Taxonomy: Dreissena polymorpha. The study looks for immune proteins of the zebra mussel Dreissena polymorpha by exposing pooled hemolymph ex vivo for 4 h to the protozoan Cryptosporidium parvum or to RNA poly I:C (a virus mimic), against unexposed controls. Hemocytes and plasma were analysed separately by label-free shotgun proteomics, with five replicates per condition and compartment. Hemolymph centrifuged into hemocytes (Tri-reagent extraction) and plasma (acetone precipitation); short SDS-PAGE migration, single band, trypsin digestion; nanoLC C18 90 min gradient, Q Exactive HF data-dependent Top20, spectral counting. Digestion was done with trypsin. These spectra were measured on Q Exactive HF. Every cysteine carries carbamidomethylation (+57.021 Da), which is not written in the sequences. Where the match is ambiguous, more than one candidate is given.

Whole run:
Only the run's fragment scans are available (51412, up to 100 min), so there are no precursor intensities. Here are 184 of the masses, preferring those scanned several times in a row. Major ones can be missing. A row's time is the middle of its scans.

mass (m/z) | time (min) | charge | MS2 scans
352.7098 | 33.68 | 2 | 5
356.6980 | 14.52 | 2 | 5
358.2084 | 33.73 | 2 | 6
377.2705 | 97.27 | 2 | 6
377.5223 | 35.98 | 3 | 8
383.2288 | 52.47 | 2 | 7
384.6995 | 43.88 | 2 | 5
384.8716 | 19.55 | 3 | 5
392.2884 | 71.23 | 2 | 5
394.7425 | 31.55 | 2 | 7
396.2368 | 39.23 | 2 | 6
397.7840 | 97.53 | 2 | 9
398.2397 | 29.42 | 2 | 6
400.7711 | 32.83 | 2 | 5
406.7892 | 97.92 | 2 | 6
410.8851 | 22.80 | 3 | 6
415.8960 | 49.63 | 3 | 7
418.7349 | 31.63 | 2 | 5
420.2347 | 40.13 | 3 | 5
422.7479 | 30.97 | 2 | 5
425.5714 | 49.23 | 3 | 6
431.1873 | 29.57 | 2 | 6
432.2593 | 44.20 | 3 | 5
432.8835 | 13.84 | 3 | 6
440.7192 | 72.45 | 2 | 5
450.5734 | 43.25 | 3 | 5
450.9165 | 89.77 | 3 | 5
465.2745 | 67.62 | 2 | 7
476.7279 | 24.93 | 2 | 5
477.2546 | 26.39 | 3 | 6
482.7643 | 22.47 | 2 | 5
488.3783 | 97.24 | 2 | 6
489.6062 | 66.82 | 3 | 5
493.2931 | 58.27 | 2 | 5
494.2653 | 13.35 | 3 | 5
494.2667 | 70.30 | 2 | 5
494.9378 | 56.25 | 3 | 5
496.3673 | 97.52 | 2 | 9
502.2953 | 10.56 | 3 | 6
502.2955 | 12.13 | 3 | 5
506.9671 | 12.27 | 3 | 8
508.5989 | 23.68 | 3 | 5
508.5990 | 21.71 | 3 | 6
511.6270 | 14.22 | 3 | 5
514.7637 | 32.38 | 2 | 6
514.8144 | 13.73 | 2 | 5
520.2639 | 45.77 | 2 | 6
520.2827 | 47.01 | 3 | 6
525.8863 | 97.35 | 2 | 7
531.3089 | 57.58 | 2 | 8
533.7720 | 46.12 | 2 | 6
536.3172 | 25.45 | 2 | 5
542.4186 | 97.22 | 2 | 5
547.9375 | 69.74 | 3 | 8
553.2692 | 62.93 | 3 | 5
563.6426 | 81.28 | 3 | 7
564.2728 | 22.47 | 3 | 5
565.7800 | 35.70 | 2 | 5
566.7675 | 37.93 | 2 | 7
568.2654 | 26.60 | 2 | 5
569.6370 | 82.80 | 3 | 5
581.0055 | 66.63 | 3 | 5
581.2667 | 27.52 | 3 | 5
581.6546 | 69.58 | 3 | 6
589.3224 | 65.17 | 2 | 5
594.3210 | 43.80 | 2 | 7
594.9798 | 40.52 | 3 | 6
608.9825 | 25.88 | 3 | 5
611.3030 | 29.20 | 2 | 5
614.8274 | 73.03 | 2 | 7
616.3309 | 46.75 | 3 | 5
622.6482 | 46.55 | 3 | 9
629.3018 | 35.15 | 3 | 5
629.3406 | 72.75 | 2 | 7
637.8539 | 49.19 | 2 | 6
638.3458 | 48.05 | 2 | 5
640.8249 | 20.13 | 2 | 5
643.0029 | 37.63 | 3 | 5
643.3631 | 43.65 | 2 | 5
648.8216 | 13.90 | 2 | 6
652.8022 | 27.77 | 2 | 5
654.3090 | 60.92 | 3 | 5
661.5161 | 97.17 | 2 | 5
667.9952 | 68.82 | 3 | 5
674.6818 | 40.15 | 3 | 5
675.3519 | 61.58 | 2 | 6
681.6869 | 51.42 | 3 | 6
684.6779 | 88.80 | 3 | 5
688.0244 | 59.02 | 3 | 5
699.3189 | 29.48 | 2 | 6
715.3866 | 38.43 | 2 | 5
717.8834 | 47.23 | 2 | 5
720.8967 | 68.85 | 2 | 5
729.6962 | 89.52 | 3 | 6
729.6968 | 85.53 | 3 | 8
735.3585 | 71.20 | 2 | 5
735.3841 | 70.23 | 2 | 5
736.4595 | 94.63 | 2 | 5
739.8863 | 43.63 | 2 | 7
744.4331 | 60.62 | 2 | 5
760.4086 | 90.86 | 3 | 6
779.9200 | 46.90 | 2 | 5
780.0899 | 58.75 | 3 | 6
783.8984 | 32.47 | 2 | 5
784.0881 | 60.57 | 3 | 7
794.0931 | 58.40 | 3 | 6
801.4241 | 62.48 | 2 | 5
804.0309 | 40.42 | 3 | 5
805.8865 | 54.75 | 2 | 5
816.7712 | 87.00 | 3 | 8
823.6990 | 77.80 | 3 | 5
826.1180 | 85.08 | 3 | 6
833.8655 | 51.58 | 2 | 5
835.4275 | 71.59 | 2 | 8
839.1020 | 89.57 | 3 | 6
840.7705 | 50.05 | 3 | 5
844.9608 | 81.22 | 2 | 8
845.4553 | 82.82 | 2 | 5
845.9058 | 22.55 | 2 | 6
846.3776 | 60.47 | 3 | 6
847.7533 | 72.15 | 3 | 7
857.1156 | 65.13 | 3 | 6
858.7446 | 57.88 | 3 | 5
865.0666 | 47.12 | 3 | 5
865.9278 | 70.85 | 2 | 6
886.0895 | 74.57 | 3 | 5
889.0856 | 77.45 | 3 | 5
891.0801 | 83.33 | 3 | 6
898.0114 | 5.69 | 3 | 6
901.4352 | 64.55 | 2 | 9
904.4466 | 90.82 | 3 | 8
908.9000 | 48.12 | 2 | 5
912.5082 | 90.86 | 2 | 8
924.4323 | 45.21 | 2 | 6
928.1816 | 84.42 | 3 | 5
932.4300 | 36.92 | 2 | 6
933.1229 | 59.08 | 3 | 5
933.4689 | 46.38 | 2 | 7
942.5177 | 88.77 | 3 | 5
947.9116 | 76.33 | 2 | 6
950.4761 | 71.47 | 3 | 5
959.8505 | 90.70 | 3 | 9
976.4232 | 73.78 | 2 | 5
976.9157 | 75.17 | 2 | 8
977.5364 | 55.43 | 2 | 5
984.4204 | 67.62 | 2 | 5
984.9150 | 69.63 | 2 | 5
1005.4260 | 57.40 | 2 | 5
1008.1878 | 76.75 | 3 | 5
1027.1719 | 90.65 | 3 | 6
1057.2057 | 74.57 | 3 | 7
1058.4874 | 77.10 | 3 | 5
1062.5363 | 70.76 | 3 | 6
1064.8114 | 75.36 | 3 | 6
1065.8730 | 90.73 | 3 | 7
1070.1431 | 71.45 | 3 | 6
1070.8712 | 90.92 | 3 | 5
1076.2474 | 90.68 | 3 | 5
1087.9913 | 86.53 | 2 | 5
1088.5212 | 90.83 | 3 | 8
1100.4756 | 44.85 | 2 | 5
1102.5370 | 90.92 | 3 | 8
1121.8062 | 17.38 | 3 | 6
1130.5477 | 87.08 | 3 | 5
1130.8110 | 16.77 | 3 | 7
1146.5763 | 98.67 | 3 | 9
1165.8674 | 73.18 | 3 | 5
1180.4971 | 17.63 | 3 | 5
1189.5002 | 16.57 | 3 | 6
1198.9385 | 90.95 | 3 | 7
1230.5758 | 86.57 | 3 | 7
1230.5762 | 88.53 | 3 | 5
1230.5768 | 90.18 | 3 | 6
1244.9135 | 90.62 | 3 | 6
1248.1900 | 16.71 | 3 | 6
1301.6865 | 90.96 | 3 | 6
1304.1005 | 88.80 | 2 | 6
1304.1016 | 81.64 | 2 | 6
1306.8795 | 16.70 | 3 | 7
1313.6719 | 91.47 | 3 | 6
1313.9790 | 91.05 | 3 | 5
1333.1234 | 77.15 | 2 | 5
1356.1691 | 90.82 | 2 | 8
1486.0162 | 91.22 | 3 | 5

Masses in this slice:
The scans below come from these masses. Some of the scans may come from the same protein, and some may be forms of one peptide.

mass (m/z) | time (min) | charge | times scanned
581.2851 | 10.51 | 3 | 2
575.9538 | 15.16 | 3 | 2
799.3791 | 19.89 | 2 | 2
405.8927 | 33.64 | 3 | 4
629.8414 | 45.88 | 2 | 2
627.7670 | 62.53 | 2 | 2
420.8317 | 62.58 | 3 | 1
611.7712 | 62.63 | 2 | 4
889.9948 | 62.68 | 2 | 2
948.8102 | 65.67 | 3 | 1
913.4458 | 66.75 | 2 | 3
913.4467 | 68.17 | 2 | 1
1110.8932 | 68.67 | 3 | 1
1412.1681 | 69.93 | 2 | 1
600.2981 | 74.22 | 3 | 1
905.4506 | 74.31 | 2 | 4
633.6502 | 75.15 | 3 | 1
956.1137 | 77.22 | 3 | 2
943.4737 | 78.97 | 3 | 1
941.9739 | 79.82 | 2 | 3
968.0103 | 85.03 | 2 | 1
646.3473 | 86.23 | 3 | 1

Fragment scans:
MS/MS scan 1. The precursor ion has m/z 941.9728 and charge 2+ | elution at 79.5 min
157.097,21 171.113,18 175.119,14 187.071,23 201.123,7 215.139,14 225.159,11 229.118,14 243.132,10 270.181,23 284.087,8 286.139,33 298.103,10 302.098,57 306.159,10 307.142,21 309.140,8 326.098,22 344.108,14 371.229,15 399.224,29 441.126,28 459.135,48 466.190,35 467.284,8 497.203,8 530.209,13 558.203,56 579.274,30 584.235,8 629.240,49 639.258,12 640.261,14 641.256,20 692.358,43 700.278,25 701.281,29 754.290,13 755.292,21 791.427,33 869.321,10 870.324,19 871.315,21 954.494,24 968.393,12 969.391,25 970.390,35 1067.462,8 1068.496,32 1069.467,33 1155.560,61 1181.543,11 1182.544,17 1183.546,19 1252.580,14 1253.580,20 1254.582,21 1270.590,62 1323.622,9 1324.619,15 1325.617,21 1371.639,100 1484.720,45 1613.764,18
Interpreted peaks: 175.119 = y1, 306.159 = y2, 466.190 = y3, 579.274 = y4, 692.358 = y5, 791.427 = y6, 954.494 = y7, 1155.560 = y9, 1270.590 = y10, 1371.639 = y11, 1484.720 = y12, 1613.764 = y13, 171.113 = b2, 270.181 = b3, 399.224 = b4, 1252.580 = y10-H2O, 371.229 = a4, 286.139 = GVE internal, 1253.580 = y10-H2O M+1, 1254.582 = y10-H2O M+2
Potential peptides:
1) IGVELTDSNYVLLCMR [0.99]
Protein: phosphoenolpyruvate carboxykinase (GTP) (DPMN_174514, A0A9D4E6I1)

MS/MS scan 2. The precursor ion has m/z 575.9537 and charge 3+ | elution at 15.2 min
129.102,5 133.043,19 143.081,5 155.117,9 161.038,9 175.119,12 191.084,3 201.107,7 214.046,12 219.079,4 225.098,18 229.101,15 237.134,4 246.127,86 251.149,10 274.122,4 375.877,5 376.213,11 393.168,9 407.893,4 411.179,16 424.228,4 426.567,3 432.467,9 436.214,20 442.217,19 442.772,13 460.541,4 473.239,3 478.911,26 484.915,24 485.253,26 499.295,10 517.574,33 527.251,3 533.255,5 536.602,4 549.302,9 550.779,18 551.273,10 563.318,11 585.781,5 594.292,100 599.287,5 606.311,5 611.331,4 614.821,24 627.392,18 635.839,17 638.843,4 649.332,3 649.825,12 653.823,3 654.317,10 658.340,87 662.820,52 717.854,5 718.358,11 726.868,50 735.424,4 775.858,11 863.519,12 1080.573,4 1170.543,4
Interpreted peaks: 627.392 = y5, 549.302 = y9++, 614.821 = y10++, 658.340 = y11++, 726.868 = y12++, 484.915 = y12+++, 274.122 = b2, 411.179 = b3, 129.102 = y1-H2O, 863.519 = y7-NH3, 1080.573 = y9-NH3, 606.311 = y10-NH3++, 649.332 = y11-H2O++, 649.825 = y11-NH3++, 718.358 = y12-NH3++, 393.168 = b3-H2O, 133.043 = a1, 246.127 = a2, 485.253 = y12+++ M+1
Potential peptides:
1) CLHSMGCPRPVQRK [0.90]
Protein: phosphoenolpyruvate carboxykinase (GTP) (DPMN_174514, A0A9D4E6I1)

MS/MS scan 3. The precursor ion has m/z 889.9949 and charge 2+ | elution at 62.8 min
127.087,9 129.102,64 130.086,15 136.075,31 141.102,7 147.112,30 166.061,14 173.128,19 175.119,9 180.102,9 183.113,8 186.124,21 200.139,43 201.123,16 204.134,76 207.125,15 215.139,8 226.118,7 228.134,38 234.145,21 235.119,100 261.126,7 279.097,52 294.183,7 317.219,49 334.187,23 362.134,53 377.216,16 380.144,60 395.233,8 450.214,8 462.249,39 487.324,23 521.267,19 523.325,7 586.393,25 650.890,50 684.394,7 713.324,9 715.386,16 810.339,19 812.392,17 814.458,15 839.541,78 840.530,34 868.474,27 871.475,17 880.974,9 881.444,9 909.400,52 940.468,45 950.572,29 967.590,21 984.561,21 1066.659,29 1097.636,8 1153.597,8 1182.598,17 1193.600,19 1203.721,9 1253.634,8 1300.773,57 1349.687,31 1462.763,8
Interpreted peaks: 147.112 = y1, 204.134 = y2, 317.219 = y3, 487.324 = y5, 586.393 = y6, 839.541 = y9, 967.590 = y10, 1066.659 = y11, 1203.721 = y12, 1300.773 = y13, 650.890 = y13++, 279.097 = b2, 380.144 = b3, 713.324 = b6, 812.392 = b7, 1193.600 = b11, 1349.687 = b13, 1462.763 = b14, 129.102 = y1-H2O, 130.086 = y1-NH3, 186.124 = y2-H2O, 950.572 = y10-NH3, 362.134 = b3-H2O, 173.128 = TV-CO internal, 183.113 = TV-H2O internal, 200.139 = VQ-CO internal, 201.123 = TV internal, 207.125 = PH-CO internal, 226.118 = QP internal, 228.134 = VQ internal, 235.119 = PH internal, 334.187 = VPH internal, 462.249 = PHVQ internal, 523.325 = PGVVGI internal, 136.075 = Imm-Y
Potential peptides:
1) YDTVPHVQPGVVGILGK [0.99]
Protein: phosphoenolpyruvate carboxykinase (GTP) (DPMN_174514, A0A9D4E6I1)
Probable second peptide in the scan: GVHCNGAGGVPPVTLAEITFDAGSSKK, charge 3, m/z 890.45; its peaks: 909.400 = b10, 940.468 = y9, 1182.598 = y11, 1253.634 = y12

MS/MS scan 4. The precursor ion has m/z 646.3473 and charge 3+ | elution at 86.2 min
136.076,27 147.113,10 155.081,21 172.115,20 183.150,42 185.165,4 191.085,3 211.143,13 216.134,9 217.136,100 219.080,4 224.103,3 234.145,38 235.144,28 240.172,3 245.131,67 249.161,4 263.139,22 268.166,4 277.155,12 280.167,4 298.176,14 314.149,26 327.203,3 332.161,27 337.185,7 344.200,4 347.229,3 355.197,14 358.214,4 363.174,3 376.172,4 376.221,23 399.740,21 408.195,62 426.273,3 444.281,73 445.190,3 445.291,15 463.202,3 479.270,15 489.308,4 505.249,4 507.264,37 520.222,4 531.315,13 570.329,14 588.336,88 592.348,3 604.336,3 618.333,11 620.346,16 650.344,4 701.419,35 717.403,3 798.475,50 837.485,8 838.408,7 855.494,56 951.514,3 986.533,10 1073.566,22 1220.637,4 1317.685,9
Interpreted peaks: 147.113 = y1, 234.145 = y2, 347.229 = y3, 444.281 = y4, 531.315 = y5, 588.336 = y6, 701.419 = y7, 798.475 = y8, 399.740 = y8++, 855.494 = y9, 986.533 = y10, 1073.566 = y11, 1220.637 = y12, 1317.685 = y13, 245.131 = b2, 408.195 = b3, 507.264 = b4, 620.346 = b5, 717.403 = b6, 216.134 = y2-H2O, 426.273 = y4-H2O, 570.329 = y6-H2O, 837.485 = y9-H2O, 650.344 = y13-H2O++, 217.136 = a2, 479.270 = a4, 155.081 = GP internal, 183.150 = IP-CO internal, 191.085 = SM-CO internal, 211.143 = IP internal, 219.080 = SM internal, 235.144 = YV-CO internal, 249.161 = LY-CO internal, 263.139 = YV internal, 268.166 = GPI internal, 277.155 = LY internal, 280.167 = SPL-H2O internal, 298.176 = SPL internal, 314.149 = PFS-H2O internal, 332.161 = PFS internal, 355.197 = PIGS internal, 358.214 = IPF internal, 376.221 = LYV internal, 463.202 = PFSM internal, 489.308 = LYVI internal, 520.222 = PFSMG internal, 136.076 = Imm-Y
Potential peptides:
1) MLYVIPFSMGPIGSPLSK [0.99]
Protein: phosphoenolpyruvate carboxykinase (GTP) (DPMN_174514, A0A9D4E6I1)

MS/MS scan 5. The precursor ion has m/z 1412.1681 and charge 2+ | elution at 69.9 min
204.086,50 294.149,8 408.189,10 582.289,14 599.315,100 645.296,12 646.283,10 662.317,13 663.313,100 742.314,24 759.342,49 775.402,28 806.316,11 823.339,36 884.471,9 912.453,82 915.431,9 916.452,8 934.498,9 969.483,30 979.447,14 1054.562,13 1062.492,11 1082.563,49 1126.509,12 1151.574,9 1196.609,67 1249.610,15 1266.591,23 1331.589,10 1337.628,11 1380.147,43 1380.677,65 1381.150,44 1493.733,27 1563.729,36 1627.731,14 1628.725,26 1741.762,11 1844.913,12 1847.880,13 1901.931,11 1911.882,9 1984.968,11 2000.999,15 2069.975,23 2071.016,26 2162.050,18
Interpreted peaks: 294.149 = y2, 408.189 = y3, 663.313 = y6, 823.339 = y7, 979.447 = y9, 1126.509 = y10, 1627.731 = y15, 1741.762 = y16, 1911.882 = y18, 2162.050 = y20, 662.317 = b6, 775.402 = b7, 912.453 = b8, 969.483 = b9, 1082.563 = b10, 1196.609 = b11, 1493.733 = b14, 1844.913 = b17, 1901.931 = b18, 2000.999 = b19, 599.315 = y6-CH4SO, 646.283 = y6-NH3, 806.316 = y7-NH3, 1266.591 = y12-CH4SO, 1337.628 = y13-CH4SO, 1563.729 = y15-CH4SO, 1847.880 = y18-CH4SO, 645.296 = b6-NH3, 884.471 = a8, 1628.725 = y15 M+1
Potential peptides:
1) FDKDGVLHGINPEAGFFGVCPGTNM[Oxidation]K [0.99]
Protein: phosphoenolpyruvate carboxykinase (GTP) (DPMN_174514, A0A9D4E6I1)

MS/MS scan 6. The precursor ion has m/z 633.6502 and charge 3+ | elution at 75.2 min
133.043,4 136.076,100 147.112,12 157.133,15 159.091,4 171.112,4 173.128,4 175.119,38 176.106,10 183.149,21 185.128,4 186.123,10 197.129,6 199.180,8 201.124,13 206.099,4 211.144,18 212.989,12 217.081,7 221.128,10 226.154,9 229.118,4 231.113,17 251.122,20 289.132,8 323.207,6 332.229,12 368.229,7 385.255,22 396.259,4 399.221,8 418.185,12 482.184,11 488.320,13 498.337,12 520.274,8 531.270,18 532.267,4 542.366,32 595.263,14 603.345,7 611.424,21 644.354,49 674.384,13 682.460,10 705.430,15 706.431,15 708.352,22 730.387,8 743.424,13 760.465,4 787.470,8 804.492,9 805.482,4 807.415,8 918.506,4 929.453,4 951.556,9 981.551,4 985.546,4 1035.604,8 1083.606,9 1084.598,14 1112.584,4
Relative to scan 1, the neutral mass is about 16.00 Da heavier. The peaks in common include that scan's b2, b4 and y1. Shifted by that mass: scan 1's y3 to 482.184, y4 to 595.263, y5 to 708.352, y6 to 807.415.
Interpreted peaks: 175.119 = y1, 482.184 = y3, 595.263 = y4, 708.352 = y5, 807.415 = y6, 171.112 = b2, 399.221 = b4, 929.453 = b9, 418.185 = y3-CH4SO, 531.270 = y4-CH4SO, 644.354 = y5-CH4SO, 743.424 = y6-CH4SO, 133.043 = Imm-C(cam), 136.076 = Imm-Y
Potential peptides:
1) IGVELTDSNYVLLCM[Oxidation]R [0.99]
Protein: phosphoenolpyruvate carboxykinase (GTP) (DPMN_174514, A0A9D4E6I1)
Probable second peptide in the scan: FTEPPKLVGNMALLPLR, charge 3, m/z 632.70; its peaks: 385.255 = y3, 498.337 = y4, 611.424 = y5, 682.460 = y6

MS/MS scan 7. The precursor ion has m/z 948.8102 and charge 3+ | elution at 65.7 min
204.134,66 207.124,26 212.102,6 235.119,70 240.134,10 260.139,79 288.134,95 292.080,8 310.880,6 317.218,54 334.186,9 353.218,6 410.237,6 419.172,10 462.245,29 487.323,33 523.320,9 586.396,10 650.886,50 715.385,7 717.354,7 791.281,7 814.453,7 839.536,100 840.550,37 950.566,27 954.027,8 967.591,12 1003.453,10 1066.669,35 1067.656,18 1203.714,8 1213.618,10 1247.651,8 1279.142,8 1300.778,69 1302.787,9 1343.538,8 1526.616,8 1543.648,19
Interpreted peaks: 204.134 = y2, 317.218 = y3, 487.323 = y5, 586.396 = y6, 839.536 = y9, 967.591 = y10, 1066.669 = y11, 1203.714 = y12, 1300.778 = y13, 650.886 = y13++, 954.027 = y18++, 288.134 = b2, 419.172 = b3, 1343.538 = b10, 1543.648 = b12, 950.566 = y10-NH3, 791.281 = b6-H2O, 1526.616 = b12-NH3, 260.139 = a2, 207.124 = PH-CO internal, 235.119 = PH internal, 292.080 = MC internal, 334.186 = VPH internal, 353.218 = PGVV internal, 410.237 = PGVVG internal, 462.245 = PHVQ internal, 523.320 = PGVVGI internal
Potential peptides:
1) TWMCTEQKYDTVPHVQPGVVGILGK as its M+1 isotope [0.80]
2) TWMCTEQ[Deamidated]KYDTVPHVQPGVVGILGK [0.05]
Protein: phosphoenolpyruvate carboxykinase (GTP) (DPMN_174514, A0A9D4E6I1)

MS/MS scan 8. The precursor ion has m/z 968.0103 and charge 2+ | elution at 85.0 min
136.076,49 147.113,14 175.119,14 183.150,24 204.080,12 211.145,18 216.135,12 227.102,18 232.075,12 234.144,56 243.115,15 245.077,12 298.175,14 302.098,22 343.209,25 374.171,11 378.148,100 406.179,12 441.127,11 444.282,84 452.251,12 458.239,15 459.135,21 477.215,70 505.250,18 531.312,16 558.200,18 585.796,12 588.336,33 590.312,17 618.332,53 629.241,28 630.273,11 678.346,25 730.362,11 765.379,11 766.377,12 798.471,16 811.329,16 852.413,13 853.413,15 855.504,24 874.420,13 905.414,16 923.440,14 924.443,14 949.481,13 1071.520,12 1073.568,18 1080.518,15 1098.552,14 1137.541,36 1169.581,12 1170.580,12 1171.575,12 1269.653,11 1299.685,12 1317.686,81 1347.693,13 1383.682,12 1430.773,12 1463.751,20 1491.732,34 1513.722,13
Interpreted peaks: nothing assigned
Potential peptides: unassigned

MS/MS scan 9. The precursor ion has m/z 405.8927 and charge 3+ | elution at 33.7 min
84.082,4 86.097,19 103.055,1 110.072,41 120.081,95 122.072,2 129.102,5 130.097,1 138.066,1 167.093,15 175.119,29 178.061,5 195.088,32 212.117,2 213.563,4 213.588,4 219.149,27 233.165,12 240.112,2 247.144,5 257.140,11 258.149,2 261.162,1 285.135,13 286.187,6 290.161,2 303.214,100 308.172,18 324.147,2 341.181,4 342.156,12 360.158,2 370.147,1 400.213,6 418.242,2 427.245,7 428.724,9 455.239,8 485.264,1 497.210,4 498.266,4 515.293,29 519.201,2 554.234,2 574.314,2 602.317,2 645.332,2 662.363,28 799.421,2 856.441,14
Interpreted peaks: 175.119 = y1, 303.214 = y2, 418.242 = y3, 515.293 = y4, 258.149 = y4++, 662.363 = y5, 799.421 = y6, 400.213 = y6++, 856.441 = y7, 428.724 = y7++, 485.264 = y8++, 247.144 = b2, 286.187 = y2-NH3, 498.266 = y4-NH3, 645.332 = y5-NH3, 219.149 = a2, 167.093 = GH-CO internal, 195.088 = GH internal, 233.165 = FI-CO internal, 257.140 = HF-CO internal, 261.162 = FI internal, 285.135 = HF internal, 308.172 = IGH internal, 341.181 = PDK internal, 342.156 = GHF internal, 360.158 = FPD internal, 455.239 = FIGH internal, 84.082 = Imm-K-NH3, 86.097 = Imm-L/I, 110.072 = Imm-H, 120.081 = Imm-F
Potential peptides:
1) VFIGHFPDKR [0.99]
Protein: phosphoenolpyruvate carboxykinase (GTP) (DPMN_174514, A0A9D4E6I1)

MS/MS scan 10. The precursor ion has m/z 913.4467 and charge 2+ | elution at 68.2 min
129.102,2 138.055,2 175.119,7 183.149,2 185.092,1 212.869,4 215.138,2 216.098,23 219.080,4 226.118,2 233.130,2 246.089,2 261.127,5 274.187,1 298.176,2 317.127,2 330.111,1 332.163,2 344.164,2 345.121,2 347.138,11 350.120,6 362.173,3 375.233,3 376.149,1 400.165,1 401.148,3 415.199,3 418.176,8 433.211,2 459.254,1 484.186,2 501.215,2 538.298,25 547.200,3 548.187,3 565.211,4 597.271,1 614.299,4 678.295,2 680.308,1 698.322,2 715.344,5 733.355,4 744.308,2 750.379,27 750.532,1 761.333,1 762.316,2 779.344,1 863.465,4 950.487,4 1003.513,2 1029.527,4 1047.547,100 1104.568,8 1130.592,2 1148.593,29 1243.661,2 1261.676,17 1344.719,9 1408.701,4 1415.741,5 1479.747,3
Interpreted peaks: 175.119 = y1, 274.187 = y2, 375.233 = y3, 538.298 = y4, 750.379 = y6, 863.465 = y7, 950.487 = y8, 1047.547 = y9, 1148.593 = y10, 1261.676 = y11, 1408.701 = y12, 1479.747 = y13, 216.098 = b2, 347.138 = b3, 418.176 = b4, 565.211 = b5, 678.295 = b6, 779.344 = b7, 733.355 = y6-NH3, 1029.527 = y9-H2O, 1130.592 = y10-H2O, 1243.661 = y11-H2O, 1344.719 = y12-CH4SO, 330.111 = b3-NH3, 400.165 = b4-H2O, 401.148 = b4-NH3, 501.215 = b5-CH4SO, 547.200 = b5-H2O, 548.187 = b5-NH3, 614.299 = b6-CH4SO, 715.344 = b7-CH4SO, 761.333 = b7-H2O, 762.316 = b7-NH3, 185.092 = PS internal, 215.138 = LT internal, 219.080 = AM[Oxidation] internal, 233.130 = M[Oxidation]L-CO internal, 246.089 = NM internal, 261.127 = M[Oxidation]L internal, 298.176 = PSI internal, 317.127 = NMA internal, 332.163 = AM[Oxidation]L internal, 344.164 = M[Oxidation]LT-H2O internal, 350.120 = MAM[Oxidation] internal, 362.173 = M[Oxidation]LT internal, 376.149 = PDY internal, 433.211 = AM[Oxidation]LT internal
Potential peptides:
1) TNMAM[Oxidation]LTPSIPDYTVR [0.99]
Protein: phosphoenolpyruvate carboxykinase (GTP) (DPMN_174514, A0A9D4E6I1)

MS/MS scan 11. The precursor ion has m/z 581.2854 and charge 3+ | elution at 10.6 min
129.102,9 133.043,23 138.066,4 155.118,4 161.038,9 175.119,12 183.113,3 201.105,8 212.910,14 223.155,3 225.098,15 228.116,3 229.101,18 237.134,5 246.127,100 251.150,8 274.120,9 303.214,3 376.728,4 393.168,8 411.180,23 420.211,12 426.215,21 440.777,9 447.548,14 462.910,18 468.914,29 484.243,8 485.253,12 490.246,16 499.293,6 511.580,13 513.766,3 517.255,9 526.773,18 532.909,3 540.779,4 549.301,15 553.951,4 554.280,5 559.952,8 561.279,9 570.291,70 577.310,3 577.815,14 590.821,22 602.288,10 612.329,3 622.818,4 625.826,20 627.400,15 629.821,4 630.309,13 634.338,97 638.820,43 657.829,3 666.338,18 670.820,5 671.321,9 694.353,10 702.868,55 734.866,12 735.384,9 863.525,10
Compared with scan 2, the neutral mass is about 16.00 Da heavier. The peaks in common include scan 2's b2, b3, y5 and y9++. Shifted by that mass, divided by the ion's charge: scan 2's y10++ to 622.818, y11++ to 666.338, y12++ to 734.866, y12+++ to 490.246.
Interpreted peaks: 303.214 = y2, 627.400 = y5, 440.777 = y7++, 549.301 = y9++, 622.818 = y10++, 666.338 = y11++, 734.866 = y12++, 490.246 = y12+++, 274.120 = b2, 411.180 = b3, 129.102 = y1-H2O, 863.525 = y7-NH3, 590.821 = y10-CH4SO++, 634.338 = y11-CH4SO++, 657.829 = y11-NH3++, 702.868 = y12-CH4SO++, 393.168 = b3-H2O, 133.043 = a1, 246.127 = a2, 559.952 = precursor-CH4SO+++
Potential peptides:
1) CLHSM[Oxidation]GCPRPVQRK [0.99]
Protein: phosphoenolpyruvate carboxykinase (GTP) (DPMN_174514, A0A9D4E6I1)

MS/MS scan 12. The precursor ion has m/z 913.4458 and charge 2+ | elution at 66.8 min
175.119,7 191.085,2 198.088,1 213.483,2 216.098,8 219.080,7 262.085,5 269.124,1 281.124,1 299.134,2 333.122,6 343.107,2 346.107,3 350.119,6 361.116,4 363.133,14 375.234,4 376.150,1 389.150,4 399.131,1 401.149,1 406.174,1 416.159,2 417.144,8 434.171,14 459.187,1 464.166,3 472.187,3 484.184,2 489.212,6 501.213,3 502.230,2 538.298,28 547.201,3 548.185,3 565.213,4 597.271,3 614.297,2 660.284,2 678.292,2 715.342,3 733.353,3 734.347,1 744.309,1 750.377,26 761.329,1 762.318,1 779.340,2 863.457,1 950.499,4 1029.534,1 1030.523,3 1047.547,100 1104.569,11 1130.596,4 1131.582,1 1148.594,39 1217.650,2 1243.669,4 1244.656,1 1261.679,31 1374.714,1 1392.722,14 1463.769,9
Same precursor as scan 10. A modification may sit on another residue here, which would move the fragments between the two sites. Recurring here: scan 10's y3, y4, y6, y7, y8, y9, y10 and y11.
Interpreted peaks: 175.119 = y1, 375.234 = y3, 538.298 = y4, 750.377 = y6, 863.457 = y7, 950.499 = y8, 1047.547 = y9, 1148.594 = y10, 1261.679 = y11, 1392.722 = y12, 1463.769 = y13, 216.098 = b2, 363.133 = b3, 434.171 = b4, 565.213 = b5, 678.292 = b6, 779.340 = b7, 733.353 = y6-NH3, 1029.534 = y9-H2O, 1030.523 = y9-NH3, 1243.669 = y11-H2O, 1244.656 = y11-NH3, 1374.714 = y12-H2O, 198.088 = b2-H2O, 299.134 = b3-CH4SO, 346.107 = b3-NH3, 416.159 = b4-H2O, 417.144 = b4-NH3, 501.213 = b5-CH4SO, 547.201 = b5-H2O, 548.185 = b5-NH3, 614.297 = b6-CH4SO, 660.284 = b6-H2O, 715.342 = b7-CH4SO, 761.329 = b7-H2O, 762.318 = b7-NH3, 406.174 = a4, 191.085 = M[Oxidation]A-CO internal, 219.080 = M[Oxidation]A internal, 262.085 = NM[Oxidation] internal, 333.122 = NM[Oxidation]A internal, 350.119 = M[Oxidation]AM internal, 376.150 = PDY internal, 464.166 = NM[Oxidation]AM internal
Potential peptides:
1) TNM[Oxidation]AMLTPSIPDYTVR [0.99]
Protein: phosphoenolpyruvate carboxykinase (GTP) (DPMN_174514, A0A9D4E6I1)

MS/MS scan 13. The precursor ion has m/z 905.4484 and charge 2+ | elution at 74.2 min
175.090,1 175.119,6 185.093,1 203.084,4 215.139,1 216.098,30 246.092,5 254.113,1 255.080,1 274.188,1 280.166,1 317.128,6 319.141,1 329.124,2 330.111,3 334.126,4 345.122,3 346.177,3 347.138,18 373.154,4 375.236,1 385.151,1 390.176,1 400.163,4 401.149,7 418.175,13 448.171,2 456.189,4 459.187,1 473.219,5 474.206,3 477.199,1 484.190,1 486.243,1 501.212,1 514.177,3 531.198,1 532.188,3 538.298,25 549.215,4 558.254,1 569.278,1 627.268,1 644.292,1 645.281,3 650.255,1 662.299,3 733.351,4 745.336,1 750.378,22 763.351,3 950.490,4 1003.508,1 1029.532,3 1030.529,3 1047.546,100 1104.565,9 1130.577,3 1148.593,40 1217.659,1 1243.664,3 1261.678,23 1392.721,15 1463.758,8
Against scan 12, this peptide measures about 15.99 Da lighter. The peaks in common include that scan's y4, y6, y8, y9, y10, y11, y12 and y13. Shifted by that mass: that scan's b3 to 347.138, b4 to 418.175, b5 to 549.215, b6 to 662.299, b7 to 763.351.
Interpreted peaks: 175.119 = y1, 274.188 = y2, 375.236 = y3, 538.298 = y4, 750.378 = y6, 950.490 = y8, 1047.546 = y9, 1148.593 = y10, 1261.678 = y11, 1392.721 = y12, 1463.758 = y13, 216.098 = b2, 347.138 = b3, 418.175 = b4, 549.215 = b5, 662.299 = b6, 763.351 = b7, 733.351 = y6-NH3, 1029.532 = y9-H2O, 1030.529 = y9-NH3, 1130.577 = y10-H2O, 1243.664 = y11-H2O, 329.124 = b3-H2O, 330.111 = b3-NH3, 400.163 = b4-H2O, 401.149 = b4-NH3, 532.188 = b5-NH3, 644.292 = b6-H2O, 745.336 = b7-H2O, 319.141 = a3, 175.090 = MA-CO internal, 185.093 = PS internal, 203.084 = MA internal, 215.139 = LT internal, 246.092 = NM internal, 317.128 = NMA internal, 334.126 = MAM internal, 346.177 = MLT internal, 448.171 = NMAM internal, 477.199 = PDYT internal
Potential peptides:
1) TNMAMLTPSIPDYTVR [0.99]
Protein: phosphoenolpyruvate carboxykinase (GTP) (DPMN_174514, A0A9D4E6I1)

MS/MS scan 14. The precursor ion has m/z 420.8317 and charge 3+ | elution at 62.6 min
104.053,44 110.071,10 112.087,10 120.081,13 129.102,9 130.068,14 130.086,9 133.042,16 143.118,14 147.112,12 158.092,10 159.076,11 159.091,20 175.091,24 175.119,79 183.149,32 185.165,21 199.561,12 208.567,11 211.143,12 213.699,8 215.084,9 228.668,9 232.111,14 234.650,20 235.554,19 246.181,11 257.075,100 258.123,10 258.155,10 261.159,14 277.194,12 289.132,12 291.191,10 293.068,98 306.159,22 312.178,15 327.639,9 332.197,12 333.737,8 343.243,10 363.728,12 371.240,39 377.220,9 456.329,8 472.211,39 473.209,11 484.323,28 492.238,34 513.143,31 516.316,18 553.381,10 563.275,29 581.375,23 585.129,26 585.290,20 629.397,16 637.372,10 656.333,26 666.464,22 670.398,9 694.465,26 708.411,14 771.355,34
Interpreted peaks: 175.119 = y1, 306.159 = y2, 492.238 = y3, 563.275 = y4, 585.129 = b5, 158.092 = y1-NH3, 133.042 = a1, 232.111 = a2, 289.132 = a3, 104.053 = Imm-M, 112.087 = Imm-R-NH3, 159.091 = Imm-W
Potential peptides:
1) CVGDDIAWMR plus a calcium ion in place of two protons (+37.947 Da), site not determined [0.90]
Protein: phosphoenolpyruvate carboxykinase (GTP) (DPMN_174514, A0A9D4E6I1)

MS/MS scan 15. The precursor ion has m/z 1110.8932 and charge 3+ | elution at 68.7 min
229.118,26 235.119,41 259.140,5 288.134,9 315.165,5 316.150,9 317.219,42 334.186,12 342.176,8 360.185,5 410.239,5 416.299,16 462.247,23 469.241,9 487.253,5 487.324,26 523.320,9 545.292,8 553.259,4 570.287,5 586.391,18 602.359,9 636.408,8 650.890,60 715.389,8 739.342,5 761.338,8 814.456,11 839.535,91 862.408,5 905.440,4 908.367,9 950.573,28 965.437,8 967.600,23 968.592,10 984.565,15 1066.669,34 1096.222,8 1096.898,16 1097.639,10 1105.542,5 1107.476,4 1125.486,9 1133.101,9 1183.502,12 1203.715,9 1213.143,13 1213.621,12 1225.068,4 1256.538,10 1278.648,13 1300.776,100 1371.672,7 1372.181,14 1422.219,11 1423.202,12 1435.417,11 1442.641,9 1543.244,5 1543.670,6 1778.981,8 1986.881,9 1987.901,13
Interpreted peaks: nothing assigned
Potential peptides: no peptide assigned

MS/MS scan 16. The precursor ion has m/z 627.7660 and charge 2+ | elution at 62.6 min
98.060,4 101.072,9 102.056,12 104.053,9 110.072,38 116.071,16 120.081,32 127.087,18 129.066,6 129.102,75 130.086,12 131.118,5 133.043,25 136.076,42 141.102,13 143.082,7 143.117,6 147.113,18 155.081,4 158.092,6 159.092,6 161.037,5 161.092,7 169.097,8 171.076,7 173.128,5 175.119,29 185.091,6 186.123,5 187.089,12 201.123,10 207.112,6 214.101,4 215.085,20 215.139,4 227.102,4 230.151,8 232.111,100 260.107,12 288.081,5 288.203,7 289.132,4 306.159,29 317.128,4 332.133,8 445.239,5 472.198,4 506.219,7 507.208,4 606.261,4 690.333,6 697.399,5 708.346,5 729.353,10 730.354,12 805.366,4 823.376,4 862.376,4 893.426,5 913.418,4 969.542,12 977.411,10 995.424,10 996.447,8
Interpreted peaks: 175.119 = y1, 306.159 = y2, 708.346 = y5, 823.376 = y6, 995.424 = y8, 260.107 = b2, 317.128 = b3, 158.092 = y1-NH3, 506.219 = y3-H2O, 805.366 = y6-H2O, 977.411 = y8-H2O, 133.043 = a1, 232.111 = a2, 289.132 = a3, 288.081 = GDD internal, 104.053 = Imm-M, 159.092 = Imm-W
Potential peptides:
1) CVGDDIAW[Dioxidation]MR [0.85]
2) other [0.15]
Protein: phosphoenolpyruvate carboxykinase (GTP) (DPMN_174514, A0A9D4E6I1)

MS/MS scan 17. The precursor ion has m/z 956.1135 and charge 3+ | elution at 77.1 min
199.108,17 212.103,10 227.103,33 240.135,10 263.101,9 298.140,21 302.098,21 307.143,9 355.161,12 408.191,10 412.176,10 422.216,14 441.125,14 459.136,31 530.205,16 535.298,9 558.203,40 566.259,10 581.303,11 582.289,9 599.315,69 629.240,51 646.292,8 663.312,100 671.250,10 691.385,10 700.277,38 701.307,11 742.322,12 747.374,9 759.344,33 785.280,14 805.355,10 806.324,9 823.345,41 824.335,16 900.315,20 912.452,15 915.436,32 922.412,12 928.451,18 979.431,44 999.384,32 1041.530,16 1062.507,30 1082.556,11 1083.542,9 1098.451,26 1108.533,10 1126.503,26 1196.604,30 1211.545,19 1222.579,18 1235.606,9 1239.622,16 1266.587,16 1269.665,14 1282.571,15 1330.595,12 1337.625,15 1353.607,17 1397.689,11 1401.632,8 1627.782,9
Interpreted peaks: nothing assigned
Potential peptides: no reliable match

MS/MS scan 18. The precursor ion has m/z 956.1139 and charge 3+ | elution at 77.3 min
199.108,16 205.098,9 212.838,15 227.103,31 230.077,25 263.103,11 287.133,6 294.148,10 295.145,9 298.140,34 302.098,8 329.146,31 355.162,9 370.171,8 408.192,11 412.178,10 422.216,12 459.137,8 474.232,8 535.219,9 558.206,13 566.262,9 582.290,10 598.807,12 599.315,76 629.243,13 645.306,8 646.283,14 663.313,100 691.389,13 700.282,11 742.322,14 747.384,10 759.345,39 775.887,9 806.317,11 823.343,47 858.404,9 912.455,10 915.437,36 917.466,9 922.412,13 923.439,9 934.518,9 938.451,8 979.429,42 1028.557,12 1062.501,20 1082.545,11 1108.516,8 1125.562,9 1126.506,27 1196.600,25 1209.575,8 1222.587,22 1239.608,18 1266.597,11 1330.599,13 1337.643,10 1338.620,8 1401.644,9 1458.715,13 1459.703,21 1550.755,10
Interpreted peaks: nothing assigned
Potential peptides: unassigned

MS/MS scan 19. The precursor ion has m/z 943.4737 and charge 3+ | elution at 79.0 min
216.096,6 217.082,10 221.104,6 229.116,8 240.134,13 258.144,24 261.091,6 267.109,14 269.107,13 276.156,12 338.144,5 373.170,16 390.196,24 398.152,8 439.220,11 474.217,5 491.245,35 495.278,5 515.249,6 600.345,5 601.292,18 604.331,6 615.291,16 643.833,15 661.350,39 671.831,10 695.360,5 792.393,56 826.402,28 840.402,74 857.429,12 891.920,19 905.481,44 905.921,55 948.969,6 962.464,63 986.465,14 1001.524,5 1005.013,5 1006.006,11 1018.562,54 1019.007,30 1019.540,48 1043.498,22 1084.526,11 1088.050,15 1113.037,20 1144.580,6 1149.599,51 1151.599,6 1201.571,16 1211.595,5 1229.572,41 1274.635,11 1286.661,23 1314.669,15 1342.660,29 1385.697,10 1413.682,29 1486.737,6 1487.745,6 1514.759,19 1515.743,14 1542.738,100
Interpreted peaks: 276.156 = y2, 390.196 = y3, 491.245 = y4, 604.331 = y5, 661.350 = y6, 792.393 = y7, 905.481 = y8, 1018.562 = y9, 1149.599 = y10, 1286.661 = y11, 643.833 = y11++, 1486.737 = y13, 857.429 = b8, 986.465 = b9, 1043.498 = b10, 1229.572 = b11, 615.291 = b11++, 1342.660 = b12, 671.831 = b12++, 1413.682 = b13, 1542.738 = b14, 840.402 = b15++, 905.921 = b16++, 962.464 = b17++, 1019.007 = b18++, 1084.526 = b19++, 1113.037 = b20++, 258.144 = y2-H2O, 373.170 = y3-NH3, 474.217 = y4-NH3, 1211.595 = b22-NH3++, 1201.571 = a11, 1314.669 = a12, 1385.697 = a13, 216.096 = TN internal, 267.109 = EH internal, 269.107 = HM internal, 338.144 = AEH internal, 398.152 = EHM internal, 495.278 = HMLI internal, 1487.745 = y13 M+1
Potential peptides:
1) IAGCIARDEGWLAEHMLIMGLTNEK [0.90]
Protein: phosphoenolpyruvate carboxykinase (GTP) (DPMN_174514, A0A9D4E6I1)

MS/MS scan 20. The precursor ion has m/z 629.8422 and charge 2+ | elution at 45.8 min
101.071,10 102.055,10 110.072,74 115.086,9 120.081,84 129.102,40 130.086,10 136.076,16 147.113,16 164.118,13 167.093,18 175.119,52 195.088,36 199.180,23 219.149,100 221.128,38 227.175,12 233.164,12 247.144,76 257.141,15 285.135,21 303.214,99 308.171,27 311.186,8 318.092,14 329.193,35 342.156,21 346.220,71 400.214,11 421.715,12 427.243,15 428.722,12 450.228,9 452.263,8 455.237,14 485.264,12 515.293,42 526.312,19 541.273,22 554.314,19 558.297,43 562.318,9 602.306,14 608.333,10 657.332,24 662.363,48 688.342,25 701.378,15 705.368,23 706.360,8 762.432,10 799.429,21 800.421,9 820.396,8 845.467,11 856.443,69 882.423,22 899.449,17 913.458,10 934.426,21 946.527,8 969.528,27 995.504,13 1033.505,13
Compared with scan 9, this peptide measures about 43.01 Da heavier. Recurring here: that scan's b2 and y1. Moved by the same mass, divided by the ion's charge: scan 9's y2 to 346.220, y4 to 558.297, y5 to 705.368, y6++ to 421.715, y7 to 899.449.
Interpreted peaks: 175.119 = y1, 346.220 = y2, 558.297 = y4, 705.368 = y5, 421.715 = y6++, 899.449 = y7, 450.228 = y7++, 247.144 = b2, 554.314 = b5, 701.378 = b6, 913.458 = b8, 329.193 = y2-NH3, 541.273 = y4-NH3, 688.342 = y5-NH3, 882.423 = y7-NH3, 995.504 = y8-NH3, 219.149 = a2, 526.312 = a5, 167.093 = GH-CO internal, 195.088 = GH internal, 257.141 = HF-CO internal, 285.135 = HF internal, 308.171 = IGH internal, 342.156 = GHF internal, 455.237 = FIGH internal, 110.072 = Imm-H, 120.081 = Imm-F
Potential peptides:
1) VFIGHFPDK[Carbamyl]R [0.90]
Protein: phosphoenolpyruvate carboxykinase (GTP) (DPMN_174514, A0A9D4E6I1)

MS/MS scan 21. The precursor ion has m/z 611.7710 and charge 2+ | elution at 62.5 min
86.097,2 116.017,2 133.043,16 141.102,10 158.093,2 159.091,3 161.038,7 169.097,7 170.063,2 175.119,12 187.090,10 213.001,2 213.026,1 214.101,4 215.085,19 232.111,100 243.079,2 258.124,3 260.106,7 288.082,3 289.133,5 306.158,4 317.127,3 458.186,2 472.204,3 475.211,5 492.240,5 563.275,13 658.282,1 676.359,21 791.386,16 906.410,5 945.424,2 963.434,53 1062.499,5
Compared with scan 16, the neutral mass is about 31.99 Da lighter. Recurring here: scan 16's b2, b3, y1 and y2. Shifted by that mass: scan 16's y5 to 676.359, y6 to 791.386, y8 to 963.434.
Interpreted peaks: 175.119 = y1, 306.158 = y2, 492.240 = y3, 563.275 = y4, 676.359 = y5, 791.386 = y6, 906.410 = y7, 963.434 = y8, 1062.499 = y9, 260.106 = b2, 317.127 = b3, 158.093 = y1-NH3, 475.211 = y3-NH3, 945.424 = y8-H2O, 133.043 = a1, 232.111 = a2, 289.133 = a3, 258.124 = AW internal, 288.082 = GDD internal, 86.097 = Imm-L/I, 159.091 = Imm-W
Potential peptides:
1) CVGDDIAWMR [0.99]
Protein: phosphoenolpyruvate carboxykinase (GTP) (DPMN_174514, A0A9D4E6I1)

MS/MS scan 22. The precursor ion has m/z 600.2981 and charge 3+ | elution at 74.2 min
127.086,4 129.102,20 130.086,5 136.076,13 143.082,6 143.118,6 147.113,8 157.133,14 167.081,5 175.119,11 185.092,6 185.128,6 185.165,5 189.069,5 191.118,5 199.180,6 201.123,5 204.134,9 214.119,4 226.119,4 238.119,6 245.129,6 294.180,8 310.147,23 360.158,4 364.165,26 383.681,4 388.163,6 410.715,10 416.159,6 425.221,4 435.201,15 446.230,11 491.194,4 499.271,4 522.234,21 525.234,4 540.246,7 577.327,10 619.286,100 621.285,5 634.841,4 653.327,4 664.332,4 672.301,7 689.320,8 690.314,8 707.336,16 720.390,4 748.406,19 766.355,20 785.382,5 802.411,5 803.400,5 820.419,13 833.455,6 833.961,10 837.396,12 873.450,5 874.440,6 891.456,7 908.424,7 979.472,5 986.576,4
Interpreted peaks: 147.113 = y1, 204.134 = y2, 364.165 = y3, 435.201 = y4, 522.234 = y5, 619.286 = y6, 310.147 = y6++, 766.355 = y7, 383.681 = y7++, 837.396 = y8, 908.424 = y9, 979.472 = y10, 707.336 = b6, 820.419 = b7, 410.715 = b7++, 891.456 = b8, 446.230 = b8++, 129.102 = y1-H2O, 130.086 = y1-NH3, 689.320 = b6-H2O, 690.314 = b6-NH3, 802.411 = b7-H2O, 803.400 = b7-NH3, 873.450 = b8-H2O, 143.082 = AA internal, 157.133 = LA-CO internal, 167.081 = PS-H2O internal, 185.092 = PS internal, 185.128 = LA internal, 214.119 = AAA internal, 245.129 = FP internal, 416.159 = PSAC internal
Potential peptides:
1) TGK[Carbamyl]ETFLAAAFPSACGK [0.70]
2) [Carbamyl]-TGKETFLAAAFPSACGK [0.15]
3) other [0.15]
Protein: phosphoenolpyruvate carboxykinase (GTP) (DPMN_174514, A0A9D4E6I1)

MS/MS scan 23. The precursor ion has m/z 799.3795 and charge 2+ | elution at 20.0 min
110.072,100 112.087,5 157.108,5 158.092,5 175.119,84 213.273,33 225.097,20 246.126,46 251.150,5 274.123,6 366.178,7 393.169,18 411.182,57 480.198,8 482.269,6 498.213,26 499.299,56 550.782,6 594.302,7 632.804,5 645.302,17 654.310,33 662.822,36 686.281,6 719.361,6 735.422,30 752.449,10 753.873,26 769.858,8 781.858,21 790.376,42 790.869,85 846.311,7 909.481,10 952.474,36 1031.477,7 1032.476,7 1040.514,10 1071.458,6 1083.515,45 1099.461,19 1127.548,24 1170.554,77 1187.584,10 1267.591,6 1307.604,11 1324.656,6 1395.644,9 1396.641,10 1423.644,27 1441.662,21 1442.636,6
Compared with scan 2, the neutral mass is about 128.09 Da lighter. Shared peaks include that scan's b2 and b3. Moved by the same mass, divided by the ion's charge: that scan's y5 to 499.299 (y4 here), y10++ to 550.782 (y9++ here), y11++ to 594.302 (y10++ here), y12++ to 662.822 (y11++ here).
Interpreted peaks: 175.119 = y1, 499.299 = y4, 752.449 = y6, 550.782 = y9++, 1187.584 = y10, 594.302 = y10++, 1324.656 = y11, 662.822 = y11++, 719.361 = y12++, 274.123 = b2, 411.182 = b3, 498.213 = b4, 686.281 = b6, 846.311 = b7, 1099.461 = b9, 1423.644 = b12, 157.108 = y1-H2O, 158.092 = y1-NH3, 482.269 = y4-NH3, 735.422 = y6-NH3, 952.474 = y8-NH3, 1083.515 = y9-NH3, 1170.554 = y10-NH3, 1307.604 = y11-NH3, 654.310 = y11-NH3++, 393.169 = b3-H2O, 480.198 = b4-H2O, 246.126 = a2, 1395.644 = a12, 790.376 = precursor-H2O++, 790.869 = precursor-NH3++, 225.097 = HS internal, 251.150 = LH internal, 110.072 = Imm-H, 112.087 = Imm-R-NH3, 1396.641 = a12 M+1
Potential peptides:
1) CLHSMGCPRPVQR [0.99]
Protein: phosphoenolpyruvate carboxykinase (GTP) (DPMN_174514, A0A9D4E6I1)

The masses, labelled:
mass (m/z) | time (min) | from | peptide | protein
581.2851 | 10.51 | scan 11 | CLHSM[Oxidation]GCPRPVQRK | phosphoenolpyruvate carboxykinase (GTP) (A0A9D4E6I1)
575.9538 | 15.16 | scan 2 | CLHSMGCPRPVQRK | phosphoenolpyruvate carboxykinase (GTP) (A0A9D4E6I1)
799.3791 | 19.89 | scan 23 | CLHSMGCPRPVQR | phosphoenolpyruvate carboxykinase (GTP) (A0A9D4E6I1)
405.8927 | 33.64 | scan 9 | VFIGHFPDKR | phosphoenolpyruvate carboxykinase (GTP) (A0A9D4E6I1)
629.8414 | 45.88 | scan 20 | VFIGHFPDK[Carbamyl]R | phosphoenolpyruvate carboxykinase (GTP) (A0A9D4E6I1)
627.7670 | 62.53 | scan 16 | CVGDDIAW[Dioxidation]MR | phosphoenolpyruvate carboxykinase (GTP) (A0A9D4E6I1)
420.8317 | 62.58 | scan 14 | CVGDDIAWMR plus a calcium ion in place of two protons (+37.947 Da), site not determined | phosphoenolpyruvate carboxykinase (GTP) (A0A9D4E6I1)
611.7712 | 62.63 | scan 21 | CVGDDIAWMR | phosphoenolpyruvate carboxykinase (GTP) (A0A9D4E6I1)
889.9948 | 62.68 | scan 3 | YDTVPHVQPGVVGILGK | phosphoenolpyruvate carboxykinase (GTP) (A0A9D4E6I1)
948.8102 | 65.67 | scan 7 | TWMCTEQKYDTVPHVQPGVVGILGK as its M+1 isotope (uncertain) | phosphoenolpyruvate carboxykinase (GTP) (A0A9D4E6I1)
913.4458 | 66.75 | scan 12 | TNM[Oxidation]AMLTPSIPDYTVR | phosphoenolpyruvate carboxykinase (GTP) (A0A9D4E6I1)
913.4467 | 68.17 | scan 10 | TNMAM[Oxidation]LTPSIPDYTVR | phosphoenolpyruvate carboxykinase (GTP) (A0A9D4E6I1)
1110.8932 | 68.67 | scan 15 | not assigned | -
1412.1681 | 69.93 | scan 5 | FDKDGVLHGINPEAGFFGVCPGTNM[Oxidation]K | phosphoenolpyruvate carboxykinase (GTP) (A0A9D4E6I1)
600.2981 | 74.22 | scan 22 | TGK[Carbamyl]ETFLAAAFPSACGK (site uncertain) | phosphoenolpyruvate carboxykinase (GTP) (A0A9D4E6I1)
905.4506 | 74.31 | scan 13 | TNMAMLTPSIPDYTVR | phosphoenolpyruvate carboxykinase (GTP) (A0A9D4E6I1)
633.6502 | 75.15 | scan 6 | IGVELTDSNYVLLCM[Oxidation]R | phosphoenolpyruvate carboxykinase (GTP) (A0A9D4E6I1)
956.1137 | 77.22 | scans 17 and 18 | not assigned | -
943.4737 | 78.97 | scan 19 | IAGCIARDEGWLAEHMLIMGLTNEK | phosphoenolpyruvate carboxykinase (GTP) (A0A9D4E6I1)
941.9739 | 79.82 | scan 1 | IGVELTDSNYVLLCMR | phosphoenolpyruvate carboxykinase (GTP) (A0A9D4E6I1)
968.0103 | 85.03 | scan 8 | not assigned | -
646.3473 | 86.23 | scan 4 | MLYVIPFSMGPIGSPLSK | phosphoenolpyruvate carboxykinase (GTP) (A0A9D4E6I1)

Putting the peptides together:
- Scans 1, 2, 3, 4, 5, 6, 7, 9, 10, 11, 12, 13, 14, 16, 19, 20, 21, 22 and 23: 12 peptides of phosphoenolpyruvate carboxykinase (GTP) (DPMN_174514, A0A9D4E6I1). These scans cover residues 110-134, 156-189, 212-225, 237-246 and 270-363 of its 650 residues.